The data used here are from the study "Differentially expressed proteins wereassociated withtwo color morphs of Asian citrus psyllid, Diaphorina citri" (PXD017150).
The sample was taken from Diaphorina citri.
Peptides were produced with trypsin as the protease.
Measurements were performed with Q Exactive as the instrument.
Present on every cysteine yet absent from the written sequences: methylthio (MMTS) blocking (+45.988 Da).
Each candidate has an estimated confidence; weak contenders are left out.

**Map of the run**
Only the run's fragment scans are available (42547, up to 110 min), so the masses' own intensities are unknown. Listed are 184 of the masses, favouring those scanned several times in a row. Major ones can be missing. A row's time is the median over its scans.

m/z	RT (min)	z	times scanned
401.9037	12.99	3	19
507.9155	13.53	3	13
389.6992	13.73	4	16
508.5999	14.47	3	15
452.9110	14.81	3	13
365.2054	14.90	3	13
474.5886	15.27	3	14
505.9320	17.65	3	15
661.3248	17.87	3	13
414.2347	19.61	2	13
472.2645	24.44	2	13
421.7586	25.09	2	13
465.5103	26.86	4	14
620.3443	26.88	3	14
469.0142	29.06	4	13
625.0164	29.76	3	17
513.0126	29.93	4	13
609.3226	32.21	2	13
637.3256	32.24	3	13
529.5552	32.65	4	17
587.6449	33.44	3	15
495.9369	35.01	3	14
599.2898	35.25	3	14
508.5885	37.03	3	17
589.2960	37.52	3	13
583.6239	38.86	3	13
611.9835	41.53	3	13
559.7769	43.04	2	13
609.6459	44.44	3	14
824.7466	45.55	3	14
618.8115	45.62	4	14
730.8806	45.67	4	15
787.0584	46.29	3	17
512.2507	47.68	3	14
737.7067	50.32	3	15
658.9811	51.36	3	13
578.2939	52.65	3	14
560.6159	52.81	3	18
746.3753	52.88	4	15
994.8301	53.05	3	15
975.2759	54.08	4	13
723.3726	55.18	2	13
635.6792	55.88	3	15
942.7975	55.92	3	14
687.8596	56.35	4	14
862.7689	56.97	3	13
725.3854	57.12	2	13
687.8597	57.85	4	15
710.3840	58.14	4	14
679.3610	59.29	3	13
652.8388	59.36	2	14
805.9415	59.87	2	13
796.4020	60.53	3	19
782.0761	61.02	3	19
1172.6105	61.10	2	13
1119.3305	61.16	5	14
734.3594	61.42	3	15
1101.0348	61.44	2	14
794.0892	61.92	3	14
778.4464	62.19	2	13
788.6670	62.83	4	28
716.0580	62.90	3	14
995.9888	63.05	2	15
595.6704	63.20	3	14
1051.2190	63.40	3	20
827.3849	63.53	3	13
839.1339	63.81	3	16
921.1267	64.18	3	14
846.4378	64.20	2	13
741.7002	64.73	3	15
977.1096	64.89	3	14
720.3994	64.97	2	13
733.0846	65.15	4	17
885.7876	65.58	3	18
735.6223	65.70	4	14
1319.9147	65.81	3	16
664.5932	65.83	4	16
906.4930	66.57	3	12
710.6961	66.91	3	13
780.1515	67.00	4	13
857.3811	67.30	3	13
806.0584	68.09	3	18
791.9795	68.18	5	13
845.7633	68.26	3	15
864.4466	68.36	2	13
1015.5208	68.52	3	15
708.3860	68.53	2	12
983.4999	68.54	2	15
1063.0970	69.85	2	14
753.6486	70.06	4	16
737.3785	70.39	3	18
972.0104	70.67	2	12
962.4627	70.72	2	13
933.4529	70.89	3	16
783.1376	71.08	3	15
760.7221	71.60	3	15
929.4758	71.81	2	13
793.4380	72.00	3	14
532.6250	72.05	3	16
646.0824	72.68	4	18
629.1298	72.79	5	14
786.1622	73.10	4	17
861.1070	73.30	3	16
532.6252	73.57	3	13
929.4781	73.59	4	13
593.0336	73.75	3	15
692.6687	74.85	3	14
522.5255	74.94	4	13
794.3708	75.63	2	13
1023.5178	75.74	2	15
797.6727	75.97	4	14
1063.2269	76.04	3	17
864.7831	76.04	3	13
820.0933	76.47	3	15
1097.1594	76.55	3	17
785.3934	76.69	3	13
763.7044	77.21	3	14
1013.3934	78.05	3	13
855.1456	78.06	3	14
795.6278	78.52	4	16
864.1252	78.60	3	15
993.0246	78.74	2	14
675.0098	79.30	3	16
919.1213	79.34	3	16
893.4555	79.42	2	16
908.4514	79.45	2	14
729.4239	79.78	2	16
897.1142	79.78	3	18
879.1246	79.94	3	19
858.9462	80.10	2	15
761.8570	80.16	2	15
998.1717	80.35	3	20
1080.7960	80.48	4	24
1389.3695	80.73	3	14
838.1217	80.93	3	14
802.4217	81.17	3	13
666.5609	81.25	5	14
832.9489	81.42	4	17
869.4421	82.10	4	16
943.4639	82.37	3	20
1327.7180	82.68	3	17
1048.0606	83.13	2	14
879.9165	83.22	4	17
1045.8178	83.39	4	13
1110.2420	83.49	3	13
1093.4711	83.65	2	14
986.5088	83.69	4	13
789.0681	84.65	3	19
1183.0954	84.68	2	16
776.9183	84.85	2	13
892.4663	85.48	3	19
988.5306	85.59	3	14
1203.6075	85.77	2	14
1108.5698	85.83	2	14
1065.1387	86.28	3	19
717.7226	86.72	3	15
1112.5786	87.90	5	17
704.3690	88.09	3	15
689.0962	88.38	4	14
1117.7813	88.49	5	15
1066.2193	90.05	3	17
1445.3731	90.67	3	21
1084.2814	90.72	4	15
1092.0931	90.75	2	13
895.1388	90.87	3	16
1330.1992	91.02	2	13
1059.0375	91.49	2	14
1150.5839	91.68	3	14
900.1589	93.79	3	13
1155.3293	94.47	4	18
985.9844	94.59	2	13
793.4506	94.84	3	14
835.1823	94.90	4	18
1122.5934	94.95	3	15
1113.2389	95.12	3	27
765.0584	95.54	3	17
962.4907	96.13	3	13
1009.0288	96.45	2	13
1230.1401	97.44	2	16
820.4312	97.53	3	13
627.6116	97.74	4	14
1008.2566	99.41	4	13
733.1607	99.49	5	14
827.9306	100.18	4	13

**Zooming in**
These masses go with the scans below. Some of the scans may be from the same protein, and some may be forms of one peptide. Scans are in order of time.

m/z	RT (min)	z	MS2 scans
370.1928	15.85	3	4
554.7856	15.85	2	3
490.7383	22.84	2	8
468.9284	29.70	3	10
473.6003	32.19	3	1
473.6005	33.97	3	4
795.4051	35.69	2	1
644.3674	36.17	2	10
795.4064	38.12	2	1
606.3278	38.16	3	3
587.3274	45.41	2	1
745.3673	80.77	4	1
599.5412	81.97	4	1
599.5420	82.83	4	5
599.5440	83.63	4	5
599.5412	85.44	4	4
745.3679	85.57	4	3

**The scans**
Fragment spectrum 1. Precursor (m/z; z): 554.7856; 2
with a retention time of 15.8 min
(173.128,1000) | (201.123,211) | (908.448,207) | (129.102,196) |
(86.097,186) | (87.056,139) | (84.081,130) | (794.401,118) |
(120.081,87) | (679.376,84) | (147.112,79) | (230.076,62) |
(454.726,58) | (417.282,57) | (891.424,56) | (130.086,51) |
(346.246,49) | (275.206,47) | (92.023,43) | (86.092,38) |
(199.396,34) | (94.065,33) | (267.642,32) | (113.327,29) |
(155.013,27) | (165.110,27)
Annotation:
y1+: 147.11
y2+: 275.21
y3+: 346.25
y4+: 417.28
y6+: 679.38
y7+: 794.40
y8+: 908.45
y8++: 454.73
b2+: 201.12
y1-H2O+: 129.10
y1-NH3+: 130.09
y8-NH3+: 891.42
a2+: 173.13
internal-ND: 230.08
immonium K-NH3: 84.08
immonium L/I: 86.10
immonium N: 87.06
immonium F: 120.08
Peptide call: SLNDFDAAKK, 99%
Source protein: Myosin heavy chain, muscle-like (LOC103520899, A0A3Q0JGS7)

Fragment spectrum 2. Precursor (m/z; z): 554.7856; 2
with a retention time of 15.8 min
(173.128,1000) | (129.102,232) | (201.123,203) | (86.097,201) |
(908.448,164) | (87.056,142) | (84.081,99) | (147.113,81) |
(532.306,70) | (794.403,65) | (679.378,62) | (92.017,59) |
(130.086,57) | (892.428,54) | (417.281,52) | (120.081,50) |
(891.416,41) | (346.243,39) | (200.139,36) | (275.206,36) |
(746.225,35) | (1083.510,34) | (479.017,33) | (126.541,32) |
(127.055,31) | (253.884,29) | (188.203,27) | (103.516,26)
The same precursor as scan 1 and at about the same time. Recurring here: that scan's b2+, y1+, y2+, y3+, y4+, y6+, y7+ and y8+.
Annotation:
y1+: 147.11
y2+: 275.21
y3+: 346.24
y4+: 417.28
y5+: 532.31
y6+: 679.38
y7+: 794.40
y8+: 908.45
b2+: 201.12
y1-H2O+: 129.10
y1-NH3+: 130.09
y8-NH3+: 891.42
a2+: 173.13
internal-AK: 200.14
immonium K-NH3: 84.08
immonium L/I: 86.10
immonium N: 87.06
immonium F: 120.08
Peptide call: SLNDFDAAKK, 99%
Source protein: Myosin heavy chain, muscle-like (LOC103520899, A0A3Q0JGS7)

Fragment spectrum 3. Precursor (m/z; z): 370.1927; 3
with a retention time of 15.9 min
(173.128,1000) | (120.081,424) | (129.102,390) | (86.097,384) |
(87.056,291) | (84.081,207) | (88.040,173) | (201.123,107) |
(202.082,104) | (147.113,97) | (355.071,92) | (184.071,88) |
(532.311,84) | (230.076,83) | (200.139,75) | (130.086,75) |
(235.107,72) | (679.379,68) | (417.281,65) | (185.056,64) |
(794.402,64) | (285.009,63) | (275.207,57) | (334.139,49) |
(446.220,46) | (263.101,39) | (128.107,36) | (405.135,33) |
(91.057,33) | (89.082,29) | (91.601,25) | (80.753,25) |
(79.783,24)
Same neutral mass as scan 1, in a different charge state and at about the same time. Shared peaks include that scan's b2+, y1+, y2+, y4+, y6+ and y7+.
Annotation:
y1+: 147.11
y2+: 275.21
y4+: 417.28
y5+: 532.31
y6+: 679.38
y7+: 794.40
b2+: 201.12
y1-H2O+: 129.10
y1-NH3+: 130.09
y8-NH3++: 446.22
a2+: 173.13
internal-AK: 200.14
internal-ND-CO: 202.08
internal-ND: 230.08
internal-DF-CO: 235.11
internal-DF: 263.10
internal-FDA: 334.14
immonium K-NH3: 84.08
immonium L/I: 86.10
immonium N: 87.06
immonium D: 88.04
immonium F: 120.08
Peptide call: SLNDFDAAKK, 99%
Source protein: Myosin heavy chain, muscle-like (LOC103520899, A0A3Q0JGS7)

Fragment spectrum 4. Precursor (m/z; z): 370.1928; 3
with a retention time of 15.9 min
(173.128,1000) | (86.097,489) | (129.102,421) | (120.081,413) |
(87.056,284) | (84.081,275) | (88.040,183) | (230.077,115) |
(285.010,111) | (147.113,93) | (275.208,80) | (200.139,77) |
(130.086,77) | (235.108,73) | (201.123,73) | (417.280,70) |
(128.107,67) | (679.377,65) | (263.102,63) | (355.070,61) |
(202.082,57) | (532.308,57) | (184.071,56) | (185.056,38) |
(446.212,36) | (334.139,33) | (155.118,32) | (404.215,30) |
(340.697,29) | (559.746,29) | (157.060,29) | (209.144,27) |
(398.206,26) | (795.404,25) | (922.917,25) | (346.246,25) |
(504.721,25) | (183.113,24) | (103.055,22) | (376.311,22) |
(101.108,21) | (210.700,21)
The same neutral mass as scan 1, in a different charge state and at about the same time. Recurring here: that scan's b2+, y1+, y2+, y3+, y4+ and y6+.
Annotation:
y1+: 147.11
y2+: 275.21
y3+: 346.25
y4+: 417.28
y4++: 209.14
y5+: 532.31
y6+: 679.38
b2+: 201.12
y1-H2O+: 129.10
y1-NH3+: 130.09
y8-NH3++: 446.21
b2-H2O+: 183.11
a2+: 173.13
internal-AK: 200.14
internal-ND-CO: 202.08
internal-ND: 230.08
internal-DF-CO: 235.11
internal-DF: 263.10
internal-FDA: 334.14
immonium K-NH3: 84.08
immonium L/I: 86.10
immonium N: 87.06
immonium D: 88.04
immonium K: 101.11
immonium F: 120.08
Peptide call: SLNDFDAAKK, 99%
Source protein: Myosin heavy chain, muscle-like (LOC103520899, A0A3Q0JGS7)

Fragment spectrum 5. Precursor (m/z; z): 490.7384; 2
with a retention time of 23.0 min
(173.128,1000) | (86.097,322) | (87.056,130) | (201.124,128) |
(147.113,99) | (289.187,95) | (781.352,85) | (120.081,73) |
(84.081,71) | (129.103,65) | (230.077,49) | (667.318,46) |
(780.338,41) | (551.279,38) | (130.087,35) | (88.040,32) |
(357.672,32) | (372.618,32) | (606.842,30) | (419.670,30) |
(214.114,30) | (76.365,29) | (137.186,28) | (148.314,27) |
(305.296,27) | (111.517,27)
Against scan 3, the neutral mass is about 128.09 Da lighter. Recurring here: that scan's b2+ and y1+. Moved by the same mass: that scan's y4+ to 289.19 (y3+ here), y6+ to 551.28 (y5+ here).
Annotation:
y1+: 147.11
y3+: 289.19
y5+: 551.28
y7+: 780.34
b2+: 201.12
y1-H2O+: 129.10
y1-NH3+: 130.09
a2+: 173.13
internal-ND: 230.08
immonium K-NH3: 84.08
immonium L/I: 86.10
immonium N: 87.06
immonium D: 88.04
immonium F: 120.08
Peptide call: SLNDFDAAK, 99%
Source protein: Myosin heavy chain, muscle-like (LOC103520899, A0A3Q0JGS7)

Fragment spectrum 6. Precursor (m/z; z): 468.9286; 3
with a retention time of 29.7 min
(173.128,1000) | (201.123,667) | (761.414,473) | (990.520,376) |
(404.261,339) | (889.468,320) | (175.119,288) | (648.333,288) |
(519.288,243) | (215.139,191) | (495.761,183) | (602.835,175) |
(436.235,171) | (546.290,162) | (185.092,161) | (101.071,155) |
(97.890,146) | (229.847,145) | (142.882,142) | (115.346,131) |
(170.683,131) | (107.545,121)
Annotation:
y1+: 175.12
y3+: 404.26
y4+: 519.29
y5+: 648.33
y6+: 761.41
y7+: 889.47
y8+: 990.52
y8++: 495.76
y9++: 546.29
y10++: 602.84
b2+: 201.12
y7-H2O++: 436.24
a2+: 173.13
internal-LT: 215.14
immonium Q: 101.07
Peptide call: ISLTTQLEDTKR, 99%
Source protein: Myosin heavy chain, muscle-like (LOC103520899, A0A3Q0JGS7)

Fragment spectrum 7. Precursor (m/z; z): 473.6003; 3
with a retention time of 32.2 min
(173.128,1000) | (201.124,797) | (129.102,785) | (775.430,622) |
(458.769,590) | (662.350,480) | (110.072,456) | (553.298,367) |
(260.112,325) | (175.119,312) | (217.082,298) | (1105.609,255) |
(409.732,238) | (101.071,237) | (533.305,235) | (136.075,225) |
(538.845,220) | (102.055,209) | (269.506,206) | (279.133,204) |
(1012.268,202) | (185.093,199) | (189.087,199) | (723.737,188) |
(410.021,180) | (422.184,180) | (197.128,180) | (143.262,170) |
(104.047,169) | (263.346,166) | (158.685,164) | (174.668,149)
Annotation: none made
Peptide call: none found

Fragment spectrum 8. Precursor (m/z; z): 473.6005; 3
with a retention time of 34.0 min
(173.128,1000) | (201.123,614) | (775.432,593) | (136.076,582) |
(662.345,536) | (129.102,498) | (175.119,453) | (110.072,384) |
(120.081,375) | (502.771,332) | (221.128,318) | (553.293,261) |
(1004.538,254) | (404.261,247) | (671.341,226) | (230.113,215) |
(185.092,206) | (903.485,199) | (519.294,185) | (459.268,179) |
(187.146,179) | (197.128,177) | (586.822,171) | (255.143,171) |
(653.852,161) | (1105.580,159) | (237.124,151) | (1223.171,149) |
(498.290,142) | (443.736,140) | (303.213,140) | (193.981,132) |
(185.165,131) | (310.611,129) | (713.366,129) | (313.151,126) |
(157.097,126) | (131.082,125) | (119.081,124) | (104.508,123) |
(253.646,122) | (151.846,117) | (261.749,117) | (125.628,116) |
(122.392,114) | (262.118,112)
Compared with scan 6, the neutral mass is about 14.02 Da heavier. Recurring here: scan 6's b2+, y1+, y3+ and y4+. Shifted by that mass, divided by the ion's charge: that scan's y5+ to 662.35, y6+ to 775.43, y7+ to 903.49, y8+ to 1004.54, y8++ to 502.77.
Annotation:
y1+: 175.12
y2+: 303.21
y3+: 404.26
y4+: 519.29
y5+: 662.35
y6+: 775.43
y7+: 903.49
y8+: 1004.54
y8++: 502.77
y9+: 1105.58
y9++: 553.29
b2+: 201.12
y7-NH3++: 443.74
b5-H2O+: 498.29
a2+: 173.13
internal-TQ: 230.11
Peptide call: ISLTTQLE[Methyl]DTKR, 85%
Source protein: Myosin heavy chain, muscle-like (LOC103520899, A0A3Q0JGS7)

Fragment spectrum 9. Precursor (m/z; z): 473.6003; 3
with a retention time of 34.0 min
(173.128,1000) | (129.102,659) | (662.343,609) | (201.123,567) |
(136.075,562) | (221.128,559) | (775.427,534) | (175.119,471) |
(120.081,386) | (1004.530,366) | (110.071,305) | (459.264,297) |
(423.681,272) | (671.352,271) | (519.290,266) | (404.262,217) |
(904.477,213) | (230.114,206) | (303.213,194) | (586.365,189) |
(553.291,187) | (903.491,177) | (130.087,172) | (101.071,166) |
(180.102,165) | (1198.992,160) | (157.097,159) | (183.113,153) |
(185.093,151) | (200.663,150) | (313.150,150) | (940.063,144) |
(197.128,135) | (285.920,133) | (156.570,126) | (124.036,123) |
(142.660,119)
Same precursor as scan 8 and at about the same time. The peaks in common include that scan's y2+, y3+, y4+, y5+, y6+, y7+, y8+ and y9++.
Annotation:
y1+: 175.12
y2+: 303.21
y3+: 404.26
y4+: 519.29
y5+: 662.34
y6+: 775.43
y7+: 903.49
y8+: 1004.53
y9++: 553.29
b2+: 201.12
b2-H2O+: 183.11
a2+: 173.13
internal-TQ: 230.11
immonium Q: 101.07
Peptide call: ISLTTQLE[Methyl]DTKR, 90%
Source protein: Myosin heavy chain, muscle-like (LOC103520899, A0A3Q0JGS7)

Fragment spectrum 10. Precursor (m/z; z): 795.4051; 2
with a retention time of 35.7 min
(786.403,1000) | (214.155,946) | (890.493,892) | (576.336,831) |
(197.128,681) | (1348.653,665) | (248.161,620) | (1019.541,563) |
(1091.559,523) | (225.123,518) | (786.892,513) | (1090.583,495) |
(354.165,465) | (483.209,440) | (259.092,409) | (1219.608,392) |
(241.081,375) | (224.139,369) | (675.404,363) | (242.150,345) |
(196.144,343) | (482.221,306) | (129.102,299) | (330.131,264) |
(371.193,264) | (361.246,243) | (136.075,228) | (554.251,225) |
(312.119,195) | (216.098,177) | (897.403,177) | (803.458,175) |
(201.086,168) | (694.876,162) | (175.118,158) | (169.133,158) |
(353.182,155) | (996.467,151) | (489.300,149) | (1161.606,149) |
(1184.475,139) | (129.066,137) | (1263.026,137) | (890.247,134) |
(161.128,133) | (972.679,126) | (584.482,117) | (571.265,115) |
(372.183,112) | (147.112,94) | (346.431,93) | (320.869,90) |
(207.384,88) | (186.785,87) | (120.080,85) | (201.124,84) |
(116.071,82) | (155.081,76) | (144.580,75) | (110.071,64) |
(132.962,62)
Annotation: none made
Peptide call: no reliable match

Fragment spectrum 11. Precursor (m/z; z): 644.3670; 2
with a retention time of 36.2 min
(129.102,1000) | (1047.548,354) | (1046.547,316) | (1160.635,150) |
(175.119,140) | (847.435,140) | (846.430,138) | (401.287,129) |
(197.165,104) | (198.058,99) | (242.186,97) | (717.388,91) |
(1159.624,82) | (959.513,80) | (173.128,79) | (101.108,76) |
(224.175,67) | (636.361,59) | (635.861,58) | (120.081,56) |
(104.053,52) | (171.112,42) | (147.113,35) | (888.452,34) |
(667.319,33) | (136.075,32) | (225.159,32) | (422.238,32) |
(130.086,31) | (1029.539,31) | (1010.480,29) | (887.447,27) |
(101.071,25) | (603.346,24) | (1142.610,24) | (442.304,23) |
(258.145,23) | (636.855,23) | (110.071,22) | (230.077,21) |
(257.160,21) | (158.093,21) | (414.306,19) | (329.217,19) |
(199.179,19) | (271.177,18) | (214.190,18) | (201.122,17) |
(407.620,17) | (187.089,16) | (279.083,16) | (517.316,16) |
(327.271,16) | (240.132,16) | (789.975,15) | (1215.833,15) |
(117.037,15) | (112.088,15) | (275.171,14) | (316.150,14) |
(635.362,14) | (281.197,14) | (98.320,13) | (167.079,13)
Annotation:
y1+: 175.12
y3+: 401.29
y5+: 603.35
y6+: 717.39
y7+: 846.43
y8+: 959.51
y9+: 1046.55
y10+: 1159.62
b2+: 242.19
b3+: 329.22
b4+: 442.30
b8+: 887.45
y1-NH3+: 158.09
y2-NH3+: 271.18
y10-NH3+: 1142.61
b2-H2O+: 224.18
b2-NH3+: 225.16
a1+: 101.11
a2+: 214.19
a4+: 414.31
prec-H2O++: 635.36
internal-SDL: 316.15
immonium R-NH3: 112.09
y7+ isotope: 847.44
y9+ isotope: 1047.55
Peptide call: KLSIENSDLLR, 99%
Source protein: Myosin heavy chain, muscle-like (LOC103520899, A0A3Q0JGS7)

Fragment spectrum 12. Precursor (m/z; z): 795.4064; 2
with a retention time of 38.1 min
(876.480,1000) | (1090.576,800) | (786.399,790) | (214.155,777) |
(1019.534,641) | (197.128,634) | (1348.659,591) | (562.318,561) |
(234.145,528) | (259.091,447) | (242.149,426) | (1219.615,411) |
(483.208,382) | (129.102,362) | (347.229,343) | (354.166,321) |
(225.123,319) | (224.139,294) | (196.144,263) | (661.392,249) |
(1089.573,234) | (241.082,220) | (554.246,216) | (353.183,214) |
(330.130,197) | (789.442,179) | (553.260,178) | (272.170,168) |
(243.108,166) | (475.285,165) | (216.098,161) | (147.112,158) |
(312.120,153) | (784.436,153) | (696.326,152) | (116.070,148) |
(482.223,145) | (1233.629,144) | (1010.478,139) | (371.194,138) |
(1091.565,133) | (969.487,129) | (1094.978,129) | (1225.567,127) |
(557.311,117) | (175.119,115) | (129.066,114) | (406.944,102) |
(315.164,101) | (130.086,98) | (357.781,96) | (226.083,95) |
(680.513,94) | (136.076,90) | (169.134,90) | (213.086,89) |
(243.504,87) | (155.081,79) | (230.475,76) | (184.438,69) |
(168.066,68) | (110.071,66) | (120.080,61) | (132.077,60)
Annotation:
y1+: 147.11
y2+: 234.15
y3+: 347.23
y4+: 475.29
y5+: 562.32
y6+: 661.39
y7+: 789.44
y8+: 876.48
y9+: 1019.53
y10+: 1090.58
y11+: 1219.62
y12+: 1348.66
b2+: 242.15
b3+: 371.19
y1-H2O+: 129.10
y1-NH3+: 130.09
b2-H2O+: 224.14
b2-NH3+: 225.12
b3-H2O+: 353.18
b3-NH3+: 354.17
b4-H2O+: 482.22
b4-NH3+: 483.21
b5-H2O+: 553.26
b5-NH3+: 554.25
b6-H2O+: 696.33
b9-H2O+: 1010.48
b11-H2O+: 1225.57
a2+: 214.16
prec-H2O++: 786.40
internal-SQ: 216.10
internal-EE-H2O: 241.08
internal-EE: 259.09
internal-EEA-H2O: 312.12
internal-SQV: 315.16
internal-EEA: 330.13
Peptide call: QLEEAE[Methyl]SQVSQLSK, 90%
Source protein: Myosin heavy chain, muscle-like (LOC103520899, A0A3Q0JGS7)

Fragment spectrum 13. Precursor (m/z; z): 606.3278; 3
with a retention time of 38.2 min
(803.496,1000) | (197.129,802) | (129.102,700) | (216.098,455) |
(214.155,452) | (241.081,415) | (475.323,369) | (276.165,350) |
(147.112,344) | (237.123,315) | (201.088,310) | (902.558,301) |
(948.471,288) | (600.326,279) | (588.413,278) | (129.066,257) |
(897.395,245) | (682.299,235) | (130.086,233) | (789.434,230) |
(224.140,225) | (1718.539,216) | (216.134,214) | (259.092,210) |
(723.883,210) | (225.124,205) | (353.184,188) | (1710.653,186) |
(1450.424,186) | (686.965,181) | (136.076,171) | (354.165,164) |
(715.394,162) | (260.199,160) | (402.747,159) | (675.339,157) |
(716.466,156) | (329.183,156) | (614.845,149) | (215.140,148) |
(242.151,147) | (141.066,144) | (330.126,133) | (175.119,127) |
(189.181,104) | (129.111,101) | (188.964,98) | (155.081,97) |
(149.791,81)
Annotation:
y1+: 147.11
y2+: 260.20
y4+: 475.32
y5+: 588.41
y6+: 716.47
y7+: 803.50
y8+: 902.56
y13++: 723.88
b2+: 242.15
y1-H2O+: 129.10
y1-NH3+: 130.09
y11-H2O++: 614.85
y13-NH3++: 715.39
b2-H2O+: 224.14
b2-NH3+: 225.12
b3-H2O+: 353.18
b3-NH3+: 354.17
b6-H2O+: 682.30
b8-H2O+: 897.40
a2+: 214.16
prec-H2O+++: 600.33
internal-EA: 201.09
internal-SQ: 216.10
internal-SK: 216.13
internal-EE-H2O: 241.08
internal-EE: 259.09
internal-SQL: 329.18
Peptide call: QLEEAESQVSQLSKIK, 99%
Source protein: Myosin heavy chain, muscle-like (LOC103520899, A0A3Q0JGS7)

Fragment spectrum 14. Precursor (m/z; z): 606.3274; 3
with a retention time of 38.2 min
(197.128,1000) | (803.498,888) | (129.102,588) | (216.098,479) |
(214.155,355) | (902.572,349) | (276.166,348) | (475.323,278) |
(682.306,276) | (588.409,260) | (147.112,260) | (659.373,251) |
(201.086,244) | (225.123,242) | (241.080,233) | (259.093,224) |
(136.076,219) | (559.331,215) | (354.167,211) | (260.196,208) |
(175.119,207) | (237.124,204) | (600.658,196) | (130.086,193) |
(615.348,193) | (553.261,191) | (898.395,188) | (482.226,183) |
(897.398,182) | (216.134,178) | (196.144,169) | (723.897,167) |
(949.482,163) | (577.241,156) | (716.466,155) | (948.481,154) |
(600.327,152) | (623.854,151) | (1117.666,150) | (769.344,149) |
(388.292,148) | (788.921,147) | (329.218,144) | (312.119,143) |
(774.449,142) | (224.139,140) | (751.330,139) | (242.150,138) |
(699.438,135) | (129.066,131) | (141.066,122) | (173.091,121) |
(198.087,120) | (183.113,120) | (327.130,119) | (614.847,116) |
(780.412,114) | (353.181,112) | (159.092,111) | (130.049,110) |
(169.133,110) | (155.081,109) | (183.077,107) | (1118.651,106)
Same precursor as scan 13 and at about the same time. Recurring here: scan 13's y1+, y2+, y4+, y5+, y6+, y7+, y8+ and y13++.
Annotation:
y1+: 147.11
y2+: 260.20
y3+: 388.29
y4+: 475.32
y5+: 588.41
y6+: 716.47
y7+: 803.50
y8+: 902.57
y10+: 1117.67
y10++: 559.33
y11++: 623.85
y12++: 659.37
y13++: 723.90
b2+: 242.15
y1-H2O+: 129.10
y1-NH3+: 130.09
y6-NH3+: 699.44
y11-H2O++: 614.85
b2-H2O+: 224.14
b2-NH3+: 225.12
b3-H2O+: 353.18
b3-NH3+: 354.17
b4-H2O+: 482.23
b5-H2O+: 553.26
b6-H2O+: 682.31
b7-H2O+: 769.34
b8-H2O+: 897.40
a2+: 214.16
prec-H2O+++: 600.33
prec-NH3+++: 600.66
internal-EA-CO: 173.09
internal-EA-H2O: 183.08
internal-SQ-H2O: 198.09
internal-EA: 201.09
internal-SQ: 216.10
internal-SK: 216.13
internal-EE-H2O: 241.08
internal-EE: 259.09
internal-LSK: 329.22
b8-H2O+ isotope: 898.40
Peptide call: QLEEAESQVSQLSKIK, 99%
Source protein: Myosin heavy chain, muscle-like (LOC103520899, A0A3Q0JGS7)

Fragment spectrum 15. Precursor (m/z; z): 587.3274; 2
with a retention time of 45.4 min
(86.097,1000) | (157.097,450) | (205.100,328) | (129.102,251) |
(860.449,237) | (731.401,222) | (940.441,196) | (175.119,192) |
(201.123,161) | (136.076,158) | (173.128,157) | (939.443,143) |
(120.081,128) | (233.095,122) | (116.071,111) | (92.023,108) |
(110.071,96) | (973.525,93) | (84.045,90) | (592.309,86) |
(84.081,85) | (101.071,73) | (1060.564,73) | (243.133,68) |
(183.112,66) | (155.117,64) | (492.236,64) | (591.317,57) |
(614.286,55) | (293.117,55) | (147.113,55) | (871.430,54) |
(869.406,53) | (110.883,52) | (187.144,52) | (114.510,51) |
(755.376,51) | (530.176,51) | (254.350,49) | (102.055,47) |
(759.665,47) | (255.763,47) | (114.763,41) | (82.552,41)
Annotation: none made
Peptide call: no peptide assigned

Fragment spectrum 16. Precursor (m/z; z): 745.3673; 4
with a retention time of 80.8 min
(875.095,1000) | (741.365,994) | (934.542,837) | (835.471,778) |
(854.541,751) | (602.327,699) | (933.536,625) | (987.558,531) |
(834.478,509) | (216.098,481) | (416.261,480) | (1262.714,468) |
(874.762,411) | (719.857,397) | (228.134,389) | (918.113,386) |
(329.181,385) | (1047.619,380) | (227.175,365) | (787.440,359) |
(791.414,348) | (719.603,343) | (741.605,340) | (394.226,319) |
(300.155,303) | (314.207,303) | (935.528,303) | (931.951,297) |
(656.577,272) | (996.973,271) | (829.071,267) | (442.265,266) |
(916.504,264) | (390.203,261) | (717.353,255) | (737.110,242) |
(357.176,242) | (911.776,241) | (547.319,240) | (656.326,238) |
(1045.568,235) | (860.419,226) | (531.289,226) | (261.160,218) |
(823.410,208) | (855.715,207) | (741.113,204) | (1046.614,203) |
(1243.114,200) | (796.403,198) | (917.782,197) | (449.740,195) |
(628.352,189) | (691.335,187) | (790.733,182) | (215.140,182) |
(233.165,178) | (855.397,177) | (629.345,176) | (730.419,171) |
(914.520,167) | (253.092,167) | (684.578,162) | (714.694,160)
Annotation:
y3+: 416.26
y4+: 531.29
y5+: 602.33
y6+: 730.42
y7+: 787.44
y7++: 394.23
y18+++: 714.69
y20+++: 790.73
y21++: 1243.11
y21+++: 829.07
y22+++: 874.76
y22++++: 656.33
y23+++: 917.78
b2+: 228.13
b3+: 357.18
b14++: 860.42
b15++: 931.95
y8-H2O++: 449.74
a3+: 329.18
prec-NH3++++: 741.11
internal-ADL: 300.16
y22++++ isotope: 656.58
y22+++ isotope: 875.10
y23+++ isotope: 918.11
Peptide call: NLEHDIDNIREQLEE[Methyl]EAEGKADLQR, 50%; or NLEHDIDNIREQLEEEAE[Methyl]GKADLQR, 10%; or NLEHDIDNIREQLEEE[Methyl]AEGKADLQR, 10%; or NLEHDIDNIRE[Methyl]QLEEEAEGKADLQR, 5%
Positional isomers that this scan does not fully resolve.
Source protein: Myosin heavy chain, muscle-like (LOC103520899, A0A3Q0JGS7), if the peptide is right

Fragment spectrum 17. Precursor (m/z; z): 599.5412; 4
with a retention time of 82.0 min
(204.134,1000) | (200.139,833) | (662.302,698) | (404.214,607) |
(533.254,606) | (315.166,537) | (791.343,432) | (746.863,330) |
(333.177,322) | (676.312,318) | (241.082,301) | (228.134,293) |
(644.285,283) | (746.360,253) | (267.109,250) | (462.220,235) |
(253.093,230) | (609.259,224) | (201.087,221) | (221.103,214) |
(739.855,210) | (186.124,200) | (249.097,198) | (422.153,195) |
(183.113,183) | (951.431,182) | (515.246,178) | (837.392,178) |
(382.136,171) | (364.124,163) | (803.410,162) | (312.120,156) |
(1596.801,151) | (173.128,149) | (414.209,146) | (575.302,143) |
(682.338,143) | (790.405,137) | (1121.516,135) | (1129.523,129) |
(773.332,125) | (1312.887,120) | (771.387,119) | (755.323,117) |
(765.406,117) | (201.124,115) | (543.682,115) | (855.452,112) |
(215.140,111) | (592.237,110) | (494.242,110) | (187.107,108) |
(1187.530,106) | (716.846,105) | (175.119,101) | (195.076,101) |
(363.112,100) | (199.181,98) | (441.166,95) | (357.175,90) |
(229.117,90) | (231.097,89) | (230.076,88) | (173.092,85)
Annotation:
y2+: 204.13
y3+: 333.18
y4+: 404.21
y5+: 533.25
y6+: 662.30
y7+: 791.34
y14++: 837.39
b2+: 228.13
b3+: 357.18
b4+: 494.24
b5+: 609.26
b8+: 951.43
b11++: 682.34
b12++: 746.36
y2-H2O+: 186.12
y2-NH3+: 187.11
y3-H2O+: 315.17
y5-H2O+: 515.25
y6-H2O+: 644.29
y7-H2O+: 773.33
y13-NH3++: 771.39
b5-NH3+: 592.24
a2+: 200.14
internal-EA-CO: 173.09
internal-EA: 201.09
internal-DI-CO: 201.12
internal-DI: 229.12
internal-DN: 230.08
internal-EH-H2O: 249.10
internal-HD: 253.09
internal-EH: 267.11
internal-EHD-H2O: 364.12
internal-EHD: 382.14
b12++ isotope: 746.86
Peptide call: NLEHDIDNIRE[Methyl]QLEEEAEGK, 60%; or NLEHDIDNIR[Methyl]EQLEEEAEGK, 20%; or NLEHDID[Methyl]NIREQLEEEAEGK, 10%
Positional isomers that this scan does not fully resolve.
Source protein: Myosin heavy chain, muscle-like (LOC103520899, A0A3Q0JGS7)

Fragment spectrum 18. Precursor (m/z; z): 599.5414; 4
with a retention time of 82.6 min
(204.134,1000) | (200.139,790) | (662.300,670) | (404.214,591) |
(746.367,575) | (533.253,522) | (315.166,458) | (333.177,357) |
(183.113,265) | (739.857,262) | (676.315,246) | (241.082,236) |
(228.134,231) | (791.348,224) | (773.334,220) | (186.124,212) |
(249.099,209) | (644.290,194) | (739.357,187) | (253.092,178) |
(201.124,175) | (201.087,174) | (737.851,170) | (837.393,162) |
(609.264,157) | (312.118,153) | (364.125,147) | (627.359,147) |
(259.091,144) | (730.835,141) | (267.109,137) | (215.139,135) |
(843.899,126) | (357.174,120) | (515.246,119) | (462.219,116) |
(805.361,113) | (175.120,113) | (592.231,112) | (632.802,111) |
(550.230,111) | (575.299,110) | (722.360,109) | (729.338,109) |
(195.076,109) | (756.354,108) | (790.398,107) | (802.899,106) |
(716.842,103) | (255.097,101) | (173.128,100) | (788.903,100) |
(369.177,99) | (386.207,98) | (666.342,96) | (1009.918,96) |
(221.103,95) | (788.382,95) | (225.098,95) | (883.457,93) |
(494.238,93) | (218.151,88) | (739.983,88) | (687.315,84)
Annotation: none made
Peptide call: unassigned

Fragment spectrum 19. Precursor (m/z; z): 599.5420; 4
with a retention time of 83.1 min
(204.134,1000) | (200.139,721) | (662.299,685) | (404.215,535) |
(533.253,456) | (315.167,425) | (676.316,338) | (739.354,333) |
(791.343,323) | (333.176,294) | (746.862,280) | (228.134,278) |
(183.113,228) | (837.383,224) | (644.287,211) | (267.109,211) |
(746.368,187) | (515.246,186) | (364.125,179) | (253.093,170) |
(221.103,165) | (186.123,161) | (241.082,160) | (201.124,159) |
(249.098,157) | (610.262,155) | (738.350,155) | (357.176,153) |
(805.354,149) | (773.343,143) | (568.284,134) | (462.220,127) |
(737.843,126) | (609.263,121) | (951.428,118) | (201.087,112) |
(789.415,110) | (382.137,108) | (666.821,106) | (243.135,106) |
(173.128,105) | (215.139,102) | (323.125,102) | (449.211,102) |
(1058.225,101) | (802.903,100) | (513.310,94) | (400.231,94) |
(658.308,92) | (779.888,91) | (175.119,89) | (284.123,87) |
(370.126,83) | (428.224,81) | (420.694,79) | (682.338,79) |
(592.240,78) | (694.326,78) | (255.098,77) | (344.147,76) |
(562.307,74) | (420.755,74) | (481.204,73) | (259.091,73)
Annotation:
y2+: 204.13
y3+: 333.18
y4+: 404.22
y5+: 533.25
y6+: 662.30
y7+: 791.34
y13++: 779.89
b2+: 228.13
b3+: 357.18
b5+: 609.26
b7+: 837.38
b8+: 951.43
b11++: 682.34
b12++: 746.37
b13++: 802.90
y2-H2O+: 186.12
y3-H2O+: 315.17
y5-H2O+: 515.25
y6-H2O+: 644.29
y7-H2O+: 773.34
b5-NH3+: 592.24
b12-NH3++: 737.84
a2+: 200.14
internal-EA: 201.09
internal-LE-CO: 215.14
internal-EE-H2O: 241.08
internal-LE: 243.14
internal-EH-H2O: 249.10
internal-HD: 253.09
internal-EE: 259.09
internal-EH: 267.11
internal-DID: 344.15
internal-EHD-H2O: 364.13
internal-EHD: 382.14
internal-RE[Methyl]Q: 428.22
internal-HDID: 481.20
b12-NH3++ isotope: 738.35
Peptide call: NLEHDIDNIRE[Methyl]QLEEEAEGK, 65%; or NLEHDIDNIR[Methyl]EQLEEEAEGK, 20%
Positional isomers that this scan does not fully resolve.
Source protein: Myosin heavy chain, muscle-like (LOC103520899, A0A3Q0JGS7)

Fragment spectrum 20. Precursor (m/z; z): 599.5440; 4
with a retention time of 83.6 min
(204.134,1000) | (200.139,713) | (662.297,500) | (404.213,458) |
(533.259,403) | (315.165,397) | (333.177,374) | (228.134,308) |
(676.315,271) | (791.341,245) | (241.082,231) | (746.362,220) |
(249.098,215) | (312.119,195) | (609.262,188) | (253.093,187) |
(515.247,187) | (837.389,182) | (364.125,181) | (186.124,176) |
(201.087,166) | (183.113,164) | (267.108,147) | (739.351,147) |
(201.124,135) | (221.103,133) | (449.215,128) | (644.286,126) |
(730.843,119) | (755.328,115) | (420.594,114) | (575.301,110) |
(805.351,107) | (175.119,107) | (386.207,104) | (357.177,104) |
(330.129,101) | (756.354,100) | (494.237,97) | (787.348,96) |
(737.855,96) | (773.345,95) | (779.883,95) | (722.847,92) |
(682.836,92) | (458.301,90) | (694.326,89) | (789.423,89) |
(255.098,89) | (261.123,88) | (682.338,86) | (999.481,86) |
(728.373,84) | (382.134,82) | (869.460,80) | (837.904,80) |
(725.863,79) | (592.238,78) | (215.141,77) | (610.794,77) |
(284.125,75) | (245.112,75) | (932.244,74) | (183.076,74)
Annotation:
y2+: 204.13
y3+: 333.18
y4+: 404.21
y5+: 533.26
y6+: 662.30
y7+: 791.34
y13++: 779.88
b2+: 228.13
b3+: 357.18
b4+: 494.24
b5+: 609.26
b11++: 682.34
b12++: 746.36
y2-H2O+: 186.12
y3-H2O+: 315.17
y4-H2O+: 386.21
y5-H2O+: 515.25
y6-H2O+: 644.29
b5-NH3+: 592.24
b12-NH3++: 737.86
a2+: 200.14
internal-EA-H2O: 183.08
internal-EA: 201.09
internal-EH-H2O: 249.10
internal-HD: 253.09
internal-EH: 267.11
internal-EEA-H2O: 312.12
internal-EEA: 330.13
internal-EHD-H2O: 364.13
internal-EHD: 382.13
b11++ isotope: 682.84
Peptide call: NLEHDIDNIRE[Methyl]QLEEEAEGK, 45%; or NLEHDIDNIREQLE[Methyl]EEAEGK, 20%; or NLEHDIDNIR[Methyl]EQLEEEAEGK, 10%
Positional isomers that this scan does not fully resolve.
Source protein: Myosin heavy chain, muscle-like (LOC103520899, A0A3Q0JGS7), if the peptide is right

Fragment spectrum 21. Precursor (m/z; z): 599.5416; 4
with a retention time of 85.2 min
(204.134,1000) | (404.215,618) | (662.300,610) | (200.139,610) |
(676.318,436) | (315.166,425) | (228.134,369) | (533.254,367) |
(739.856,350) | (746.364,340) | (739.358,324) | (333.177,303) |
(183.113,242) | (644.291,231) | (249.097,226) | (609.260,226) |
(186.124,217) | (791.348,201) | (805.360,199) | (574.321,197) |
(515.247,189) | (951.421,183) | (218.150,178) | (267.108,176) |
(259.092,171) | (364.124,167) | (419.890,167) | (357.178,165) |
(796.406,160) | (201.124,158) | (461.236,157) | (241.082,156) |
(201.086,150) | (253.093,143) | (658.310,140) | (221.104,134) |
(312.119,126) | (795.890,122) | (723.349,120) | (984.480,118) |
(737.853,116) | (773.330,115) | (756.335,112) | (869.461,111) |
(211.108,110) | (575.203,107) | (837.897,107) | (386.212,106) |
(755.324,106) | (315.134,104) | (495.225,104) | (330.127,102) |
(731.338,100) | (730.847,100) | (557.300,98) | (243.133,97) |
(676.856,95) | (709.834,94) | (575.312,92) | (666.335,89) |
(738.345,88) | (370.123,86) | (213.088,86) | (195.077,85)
Annotation:
y2+: 204.13
y3+: 333.18
y4+: 404.22
y5+: 533.25
y6+: 662.30
y7+: 791.35
y11++: 666.34
y18+++: 723.35
b2+: 228.13
b3+: 357.18
b5+: 609.26
b8+: 951.42
b12++: 746.36
b18+++: 731.34
y2-H2O+: 186.12
y3-H2O+: 315.17
y5-H2O+: 515.25
y6-H2O+: 644.29
y7-H2O+: 773.33
b2-NH3+: 211.11
b12-NH3++: 737.85
a2+: 200.14
internal-EA: 201.09
internal-EE-H2O: 241.08
internal-LE: 243.13
internal-EH-H2O: 249.10
internal-HD: 253.09
internal-EE: 259.09
internal-EH: 267.11
internal-EEA-H2O: 312.12
internal-EEA: 330.13
Peptide call: NLEHDIDNIRE[Methyl]QLEEEAEGK, 40%; or NLEHDIDNIREQLE[Methyl]EEAEGK, 20%; or NLEHDIDNIR[Methyl]EQLEEEAEGK, 15%; or NLEHDIDNIREQLEE[Methyl]EAEGK, 10%
Positional isomers that this scan does not fully resolve.
Source protein: Myosin heavy chain, muscle-like (LOC103520899, A0A3Q0JGS7)

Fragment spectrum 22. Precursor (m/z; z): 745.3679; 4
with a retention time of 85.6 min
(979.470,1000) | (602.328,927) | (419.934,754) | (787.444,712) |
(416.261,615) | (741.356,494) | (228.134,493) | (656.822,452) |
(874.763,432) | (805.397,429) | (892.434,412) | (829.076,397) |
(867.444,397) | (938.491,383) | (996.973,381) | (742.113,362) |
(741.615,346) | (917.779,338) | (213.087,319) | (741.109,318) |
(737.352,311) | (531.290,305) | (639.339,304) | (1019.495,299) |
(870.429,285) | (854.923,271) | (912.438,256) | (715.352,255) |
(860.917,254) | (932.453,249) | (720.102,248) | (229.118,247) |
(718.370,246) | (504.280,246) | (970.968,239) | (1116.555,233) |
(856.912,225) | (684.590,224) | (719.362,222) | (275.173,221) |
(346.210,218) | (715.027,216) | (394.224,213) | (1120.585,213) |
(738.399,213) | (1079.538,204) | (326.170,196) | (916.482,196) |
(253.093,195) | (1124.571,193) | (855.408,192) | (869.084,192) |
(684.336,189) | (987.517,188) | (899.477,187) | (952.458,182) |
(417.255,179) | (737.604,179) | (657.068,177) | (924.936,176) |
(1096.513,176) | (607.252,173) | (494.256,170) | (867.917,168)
Annotation: none made
Peptide call: no confident match

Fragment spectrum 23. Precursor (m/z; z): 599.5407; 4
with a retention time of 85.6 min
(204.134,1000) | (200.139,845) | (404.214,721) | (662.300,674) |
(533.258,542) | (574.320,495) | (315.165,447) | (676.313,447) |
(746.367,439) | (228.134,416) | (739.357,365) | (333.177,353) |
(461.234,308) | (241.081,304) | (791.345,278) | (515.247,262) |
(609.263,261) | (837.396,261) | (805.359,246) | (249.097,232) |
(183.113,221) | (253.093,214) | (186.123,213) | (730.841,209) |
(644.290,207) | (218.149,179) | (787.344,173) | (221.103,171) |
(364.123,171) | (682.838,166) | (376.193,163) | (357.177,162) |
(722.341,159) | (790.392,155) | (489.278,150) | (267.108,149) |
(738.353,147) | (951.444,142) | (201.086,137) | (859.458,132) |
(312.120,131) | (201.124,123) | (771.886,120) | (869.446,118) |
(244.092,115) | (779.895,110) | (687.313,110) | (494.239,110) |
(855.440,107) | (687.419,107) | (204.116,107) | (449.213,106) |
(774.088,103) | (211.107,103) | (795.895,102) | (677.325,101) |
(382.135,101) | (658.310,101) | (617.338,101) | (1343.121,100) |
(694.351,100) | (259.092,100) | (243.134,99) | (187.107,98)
Annotation:
y2+: 204.13
y3+: 333.18
y4+: 404.21
y5+: 533.26
y6+: 662.30
y7+: 805.36
y13++: 779.90
y14++: 837.40
b2+: 228.13
b3+: 357.18
b4+: 494.24
b5+: 609.26
b6+: 722.34
b12++: 739.36
b13++: 795.90
y2-H2O+: 186.12
y2-NH3+: 187.11
y3-H2O+: 315.17
y5-H2O+: 515.25
y6-H2O+: 644.29
y7-H2O+: 787.34
b2-NH3+: 211.11
b12-NH3++: 730.84
a2+: 200.14
a6+: 694.35
internal-EA: 201.09
internal-EE-H2O: 241.08
internal-LE: 243.13
internal-EH-H2O: 249.10
internal-HD: 253.09
internal-EE: 259.09
internal-EH: 267.11
internal-EHD-H2O: 364.12
internal-EHD: 382.14
Peptide call: NLEHDIDNIREQLE[Methyl]EEAEGK, 70%; or NLEHDIDNIREQLEE[Methyl]EAEGK, 20%
Positional isomers that this scan does not fully resolve.
Source protein: Myosin heavy chain, muscle-like (LOC103520899, A0A3Q0JGS7)

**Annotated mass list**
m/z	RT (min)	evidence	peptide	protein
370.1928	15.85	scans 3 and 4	SLNDFDAAKK	Myosin heavy chain, muscle-like (A0A3Q0JGS7)
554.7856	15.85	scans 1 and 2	SLNDFDAAKK	Myosin heavy chain, muscle-like (A0A3Q0JGS7)
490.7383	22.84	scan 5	SLNDFDAAK	Myosin heavy chain, muscle-like (A0A3Q0JGS7)
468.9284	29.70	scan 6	ISLTTQLEDTKR	Myosin heavy chain, muscle-like (A0A3Q0JGS7)
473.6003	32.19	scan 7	unlabelled	-
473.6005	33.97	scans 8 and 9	ISLTTQLE[Methyl]DTKR	Myosin heavy chain, muscle-like (A0A3Q0JGS7)
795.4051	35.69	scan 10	unlabelled	-
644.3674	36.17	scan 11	KLSIENSDLLR	Myosin heavy chain, muscle-like (A0A3Q0JGS7)
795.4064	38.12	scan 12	QLEEAE[Methyl]SQVSQLSK	Myosin heavy chain, muscle-like (A0A3Q0JGS7)
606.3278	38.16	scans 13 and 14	QLEEAESQVSQLSKIK	Myosin heavy chain, muscle-like (A0A3Q0JGS7)
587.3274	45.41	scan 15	unlabelled	-
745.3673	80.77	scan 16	NLEHDIDNIREQLEE[Methyl]EAEGKADLQR (uncertain)	Myosin heavy chain, muscle-like (A0A3Q0JGS7), if the peptide is right
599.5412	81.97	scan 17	NLEHDIDNIRE[Methyl]QLEEEAEGK (site uncertain)	Myosin heavy chain, muscle-like (A0A3Q0JGS7)
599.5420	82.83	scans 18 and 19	NLEHDIDNIRE[Methyl]QLEEEAEGK (site uncertain)	Myosin heavy chain, muscle-like (A0A3Q0JGS7)
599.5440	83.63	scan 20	NLEHDIDNIRE[Methyl]QLEEEAEGK (only a guess)	Myosin heavy chain, muscle-like (A0A3Q0JGS7), if the peptide is right
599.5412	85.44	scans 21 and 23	NLEHDIDNIREQLE[Methyl]EEAEGK (site uncertain)	Myosin heavy chain, muscle-like (A0A3Q0JGS7)
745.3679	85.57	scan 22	unlabelled	-

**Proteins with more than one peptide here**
- Scans 1, 2, 3, 4, 5, 6, 8, 9, 11, 12, 13, 14, 17, 19, 21 and 23: 7 peptides of Myosin heavy chain, muscle-like (LOC103520899, A0A3Q0JGS7). These scans cover residues 229-277 and 295-314 of its 350 residues. Scans 16 and 20 may belong here too.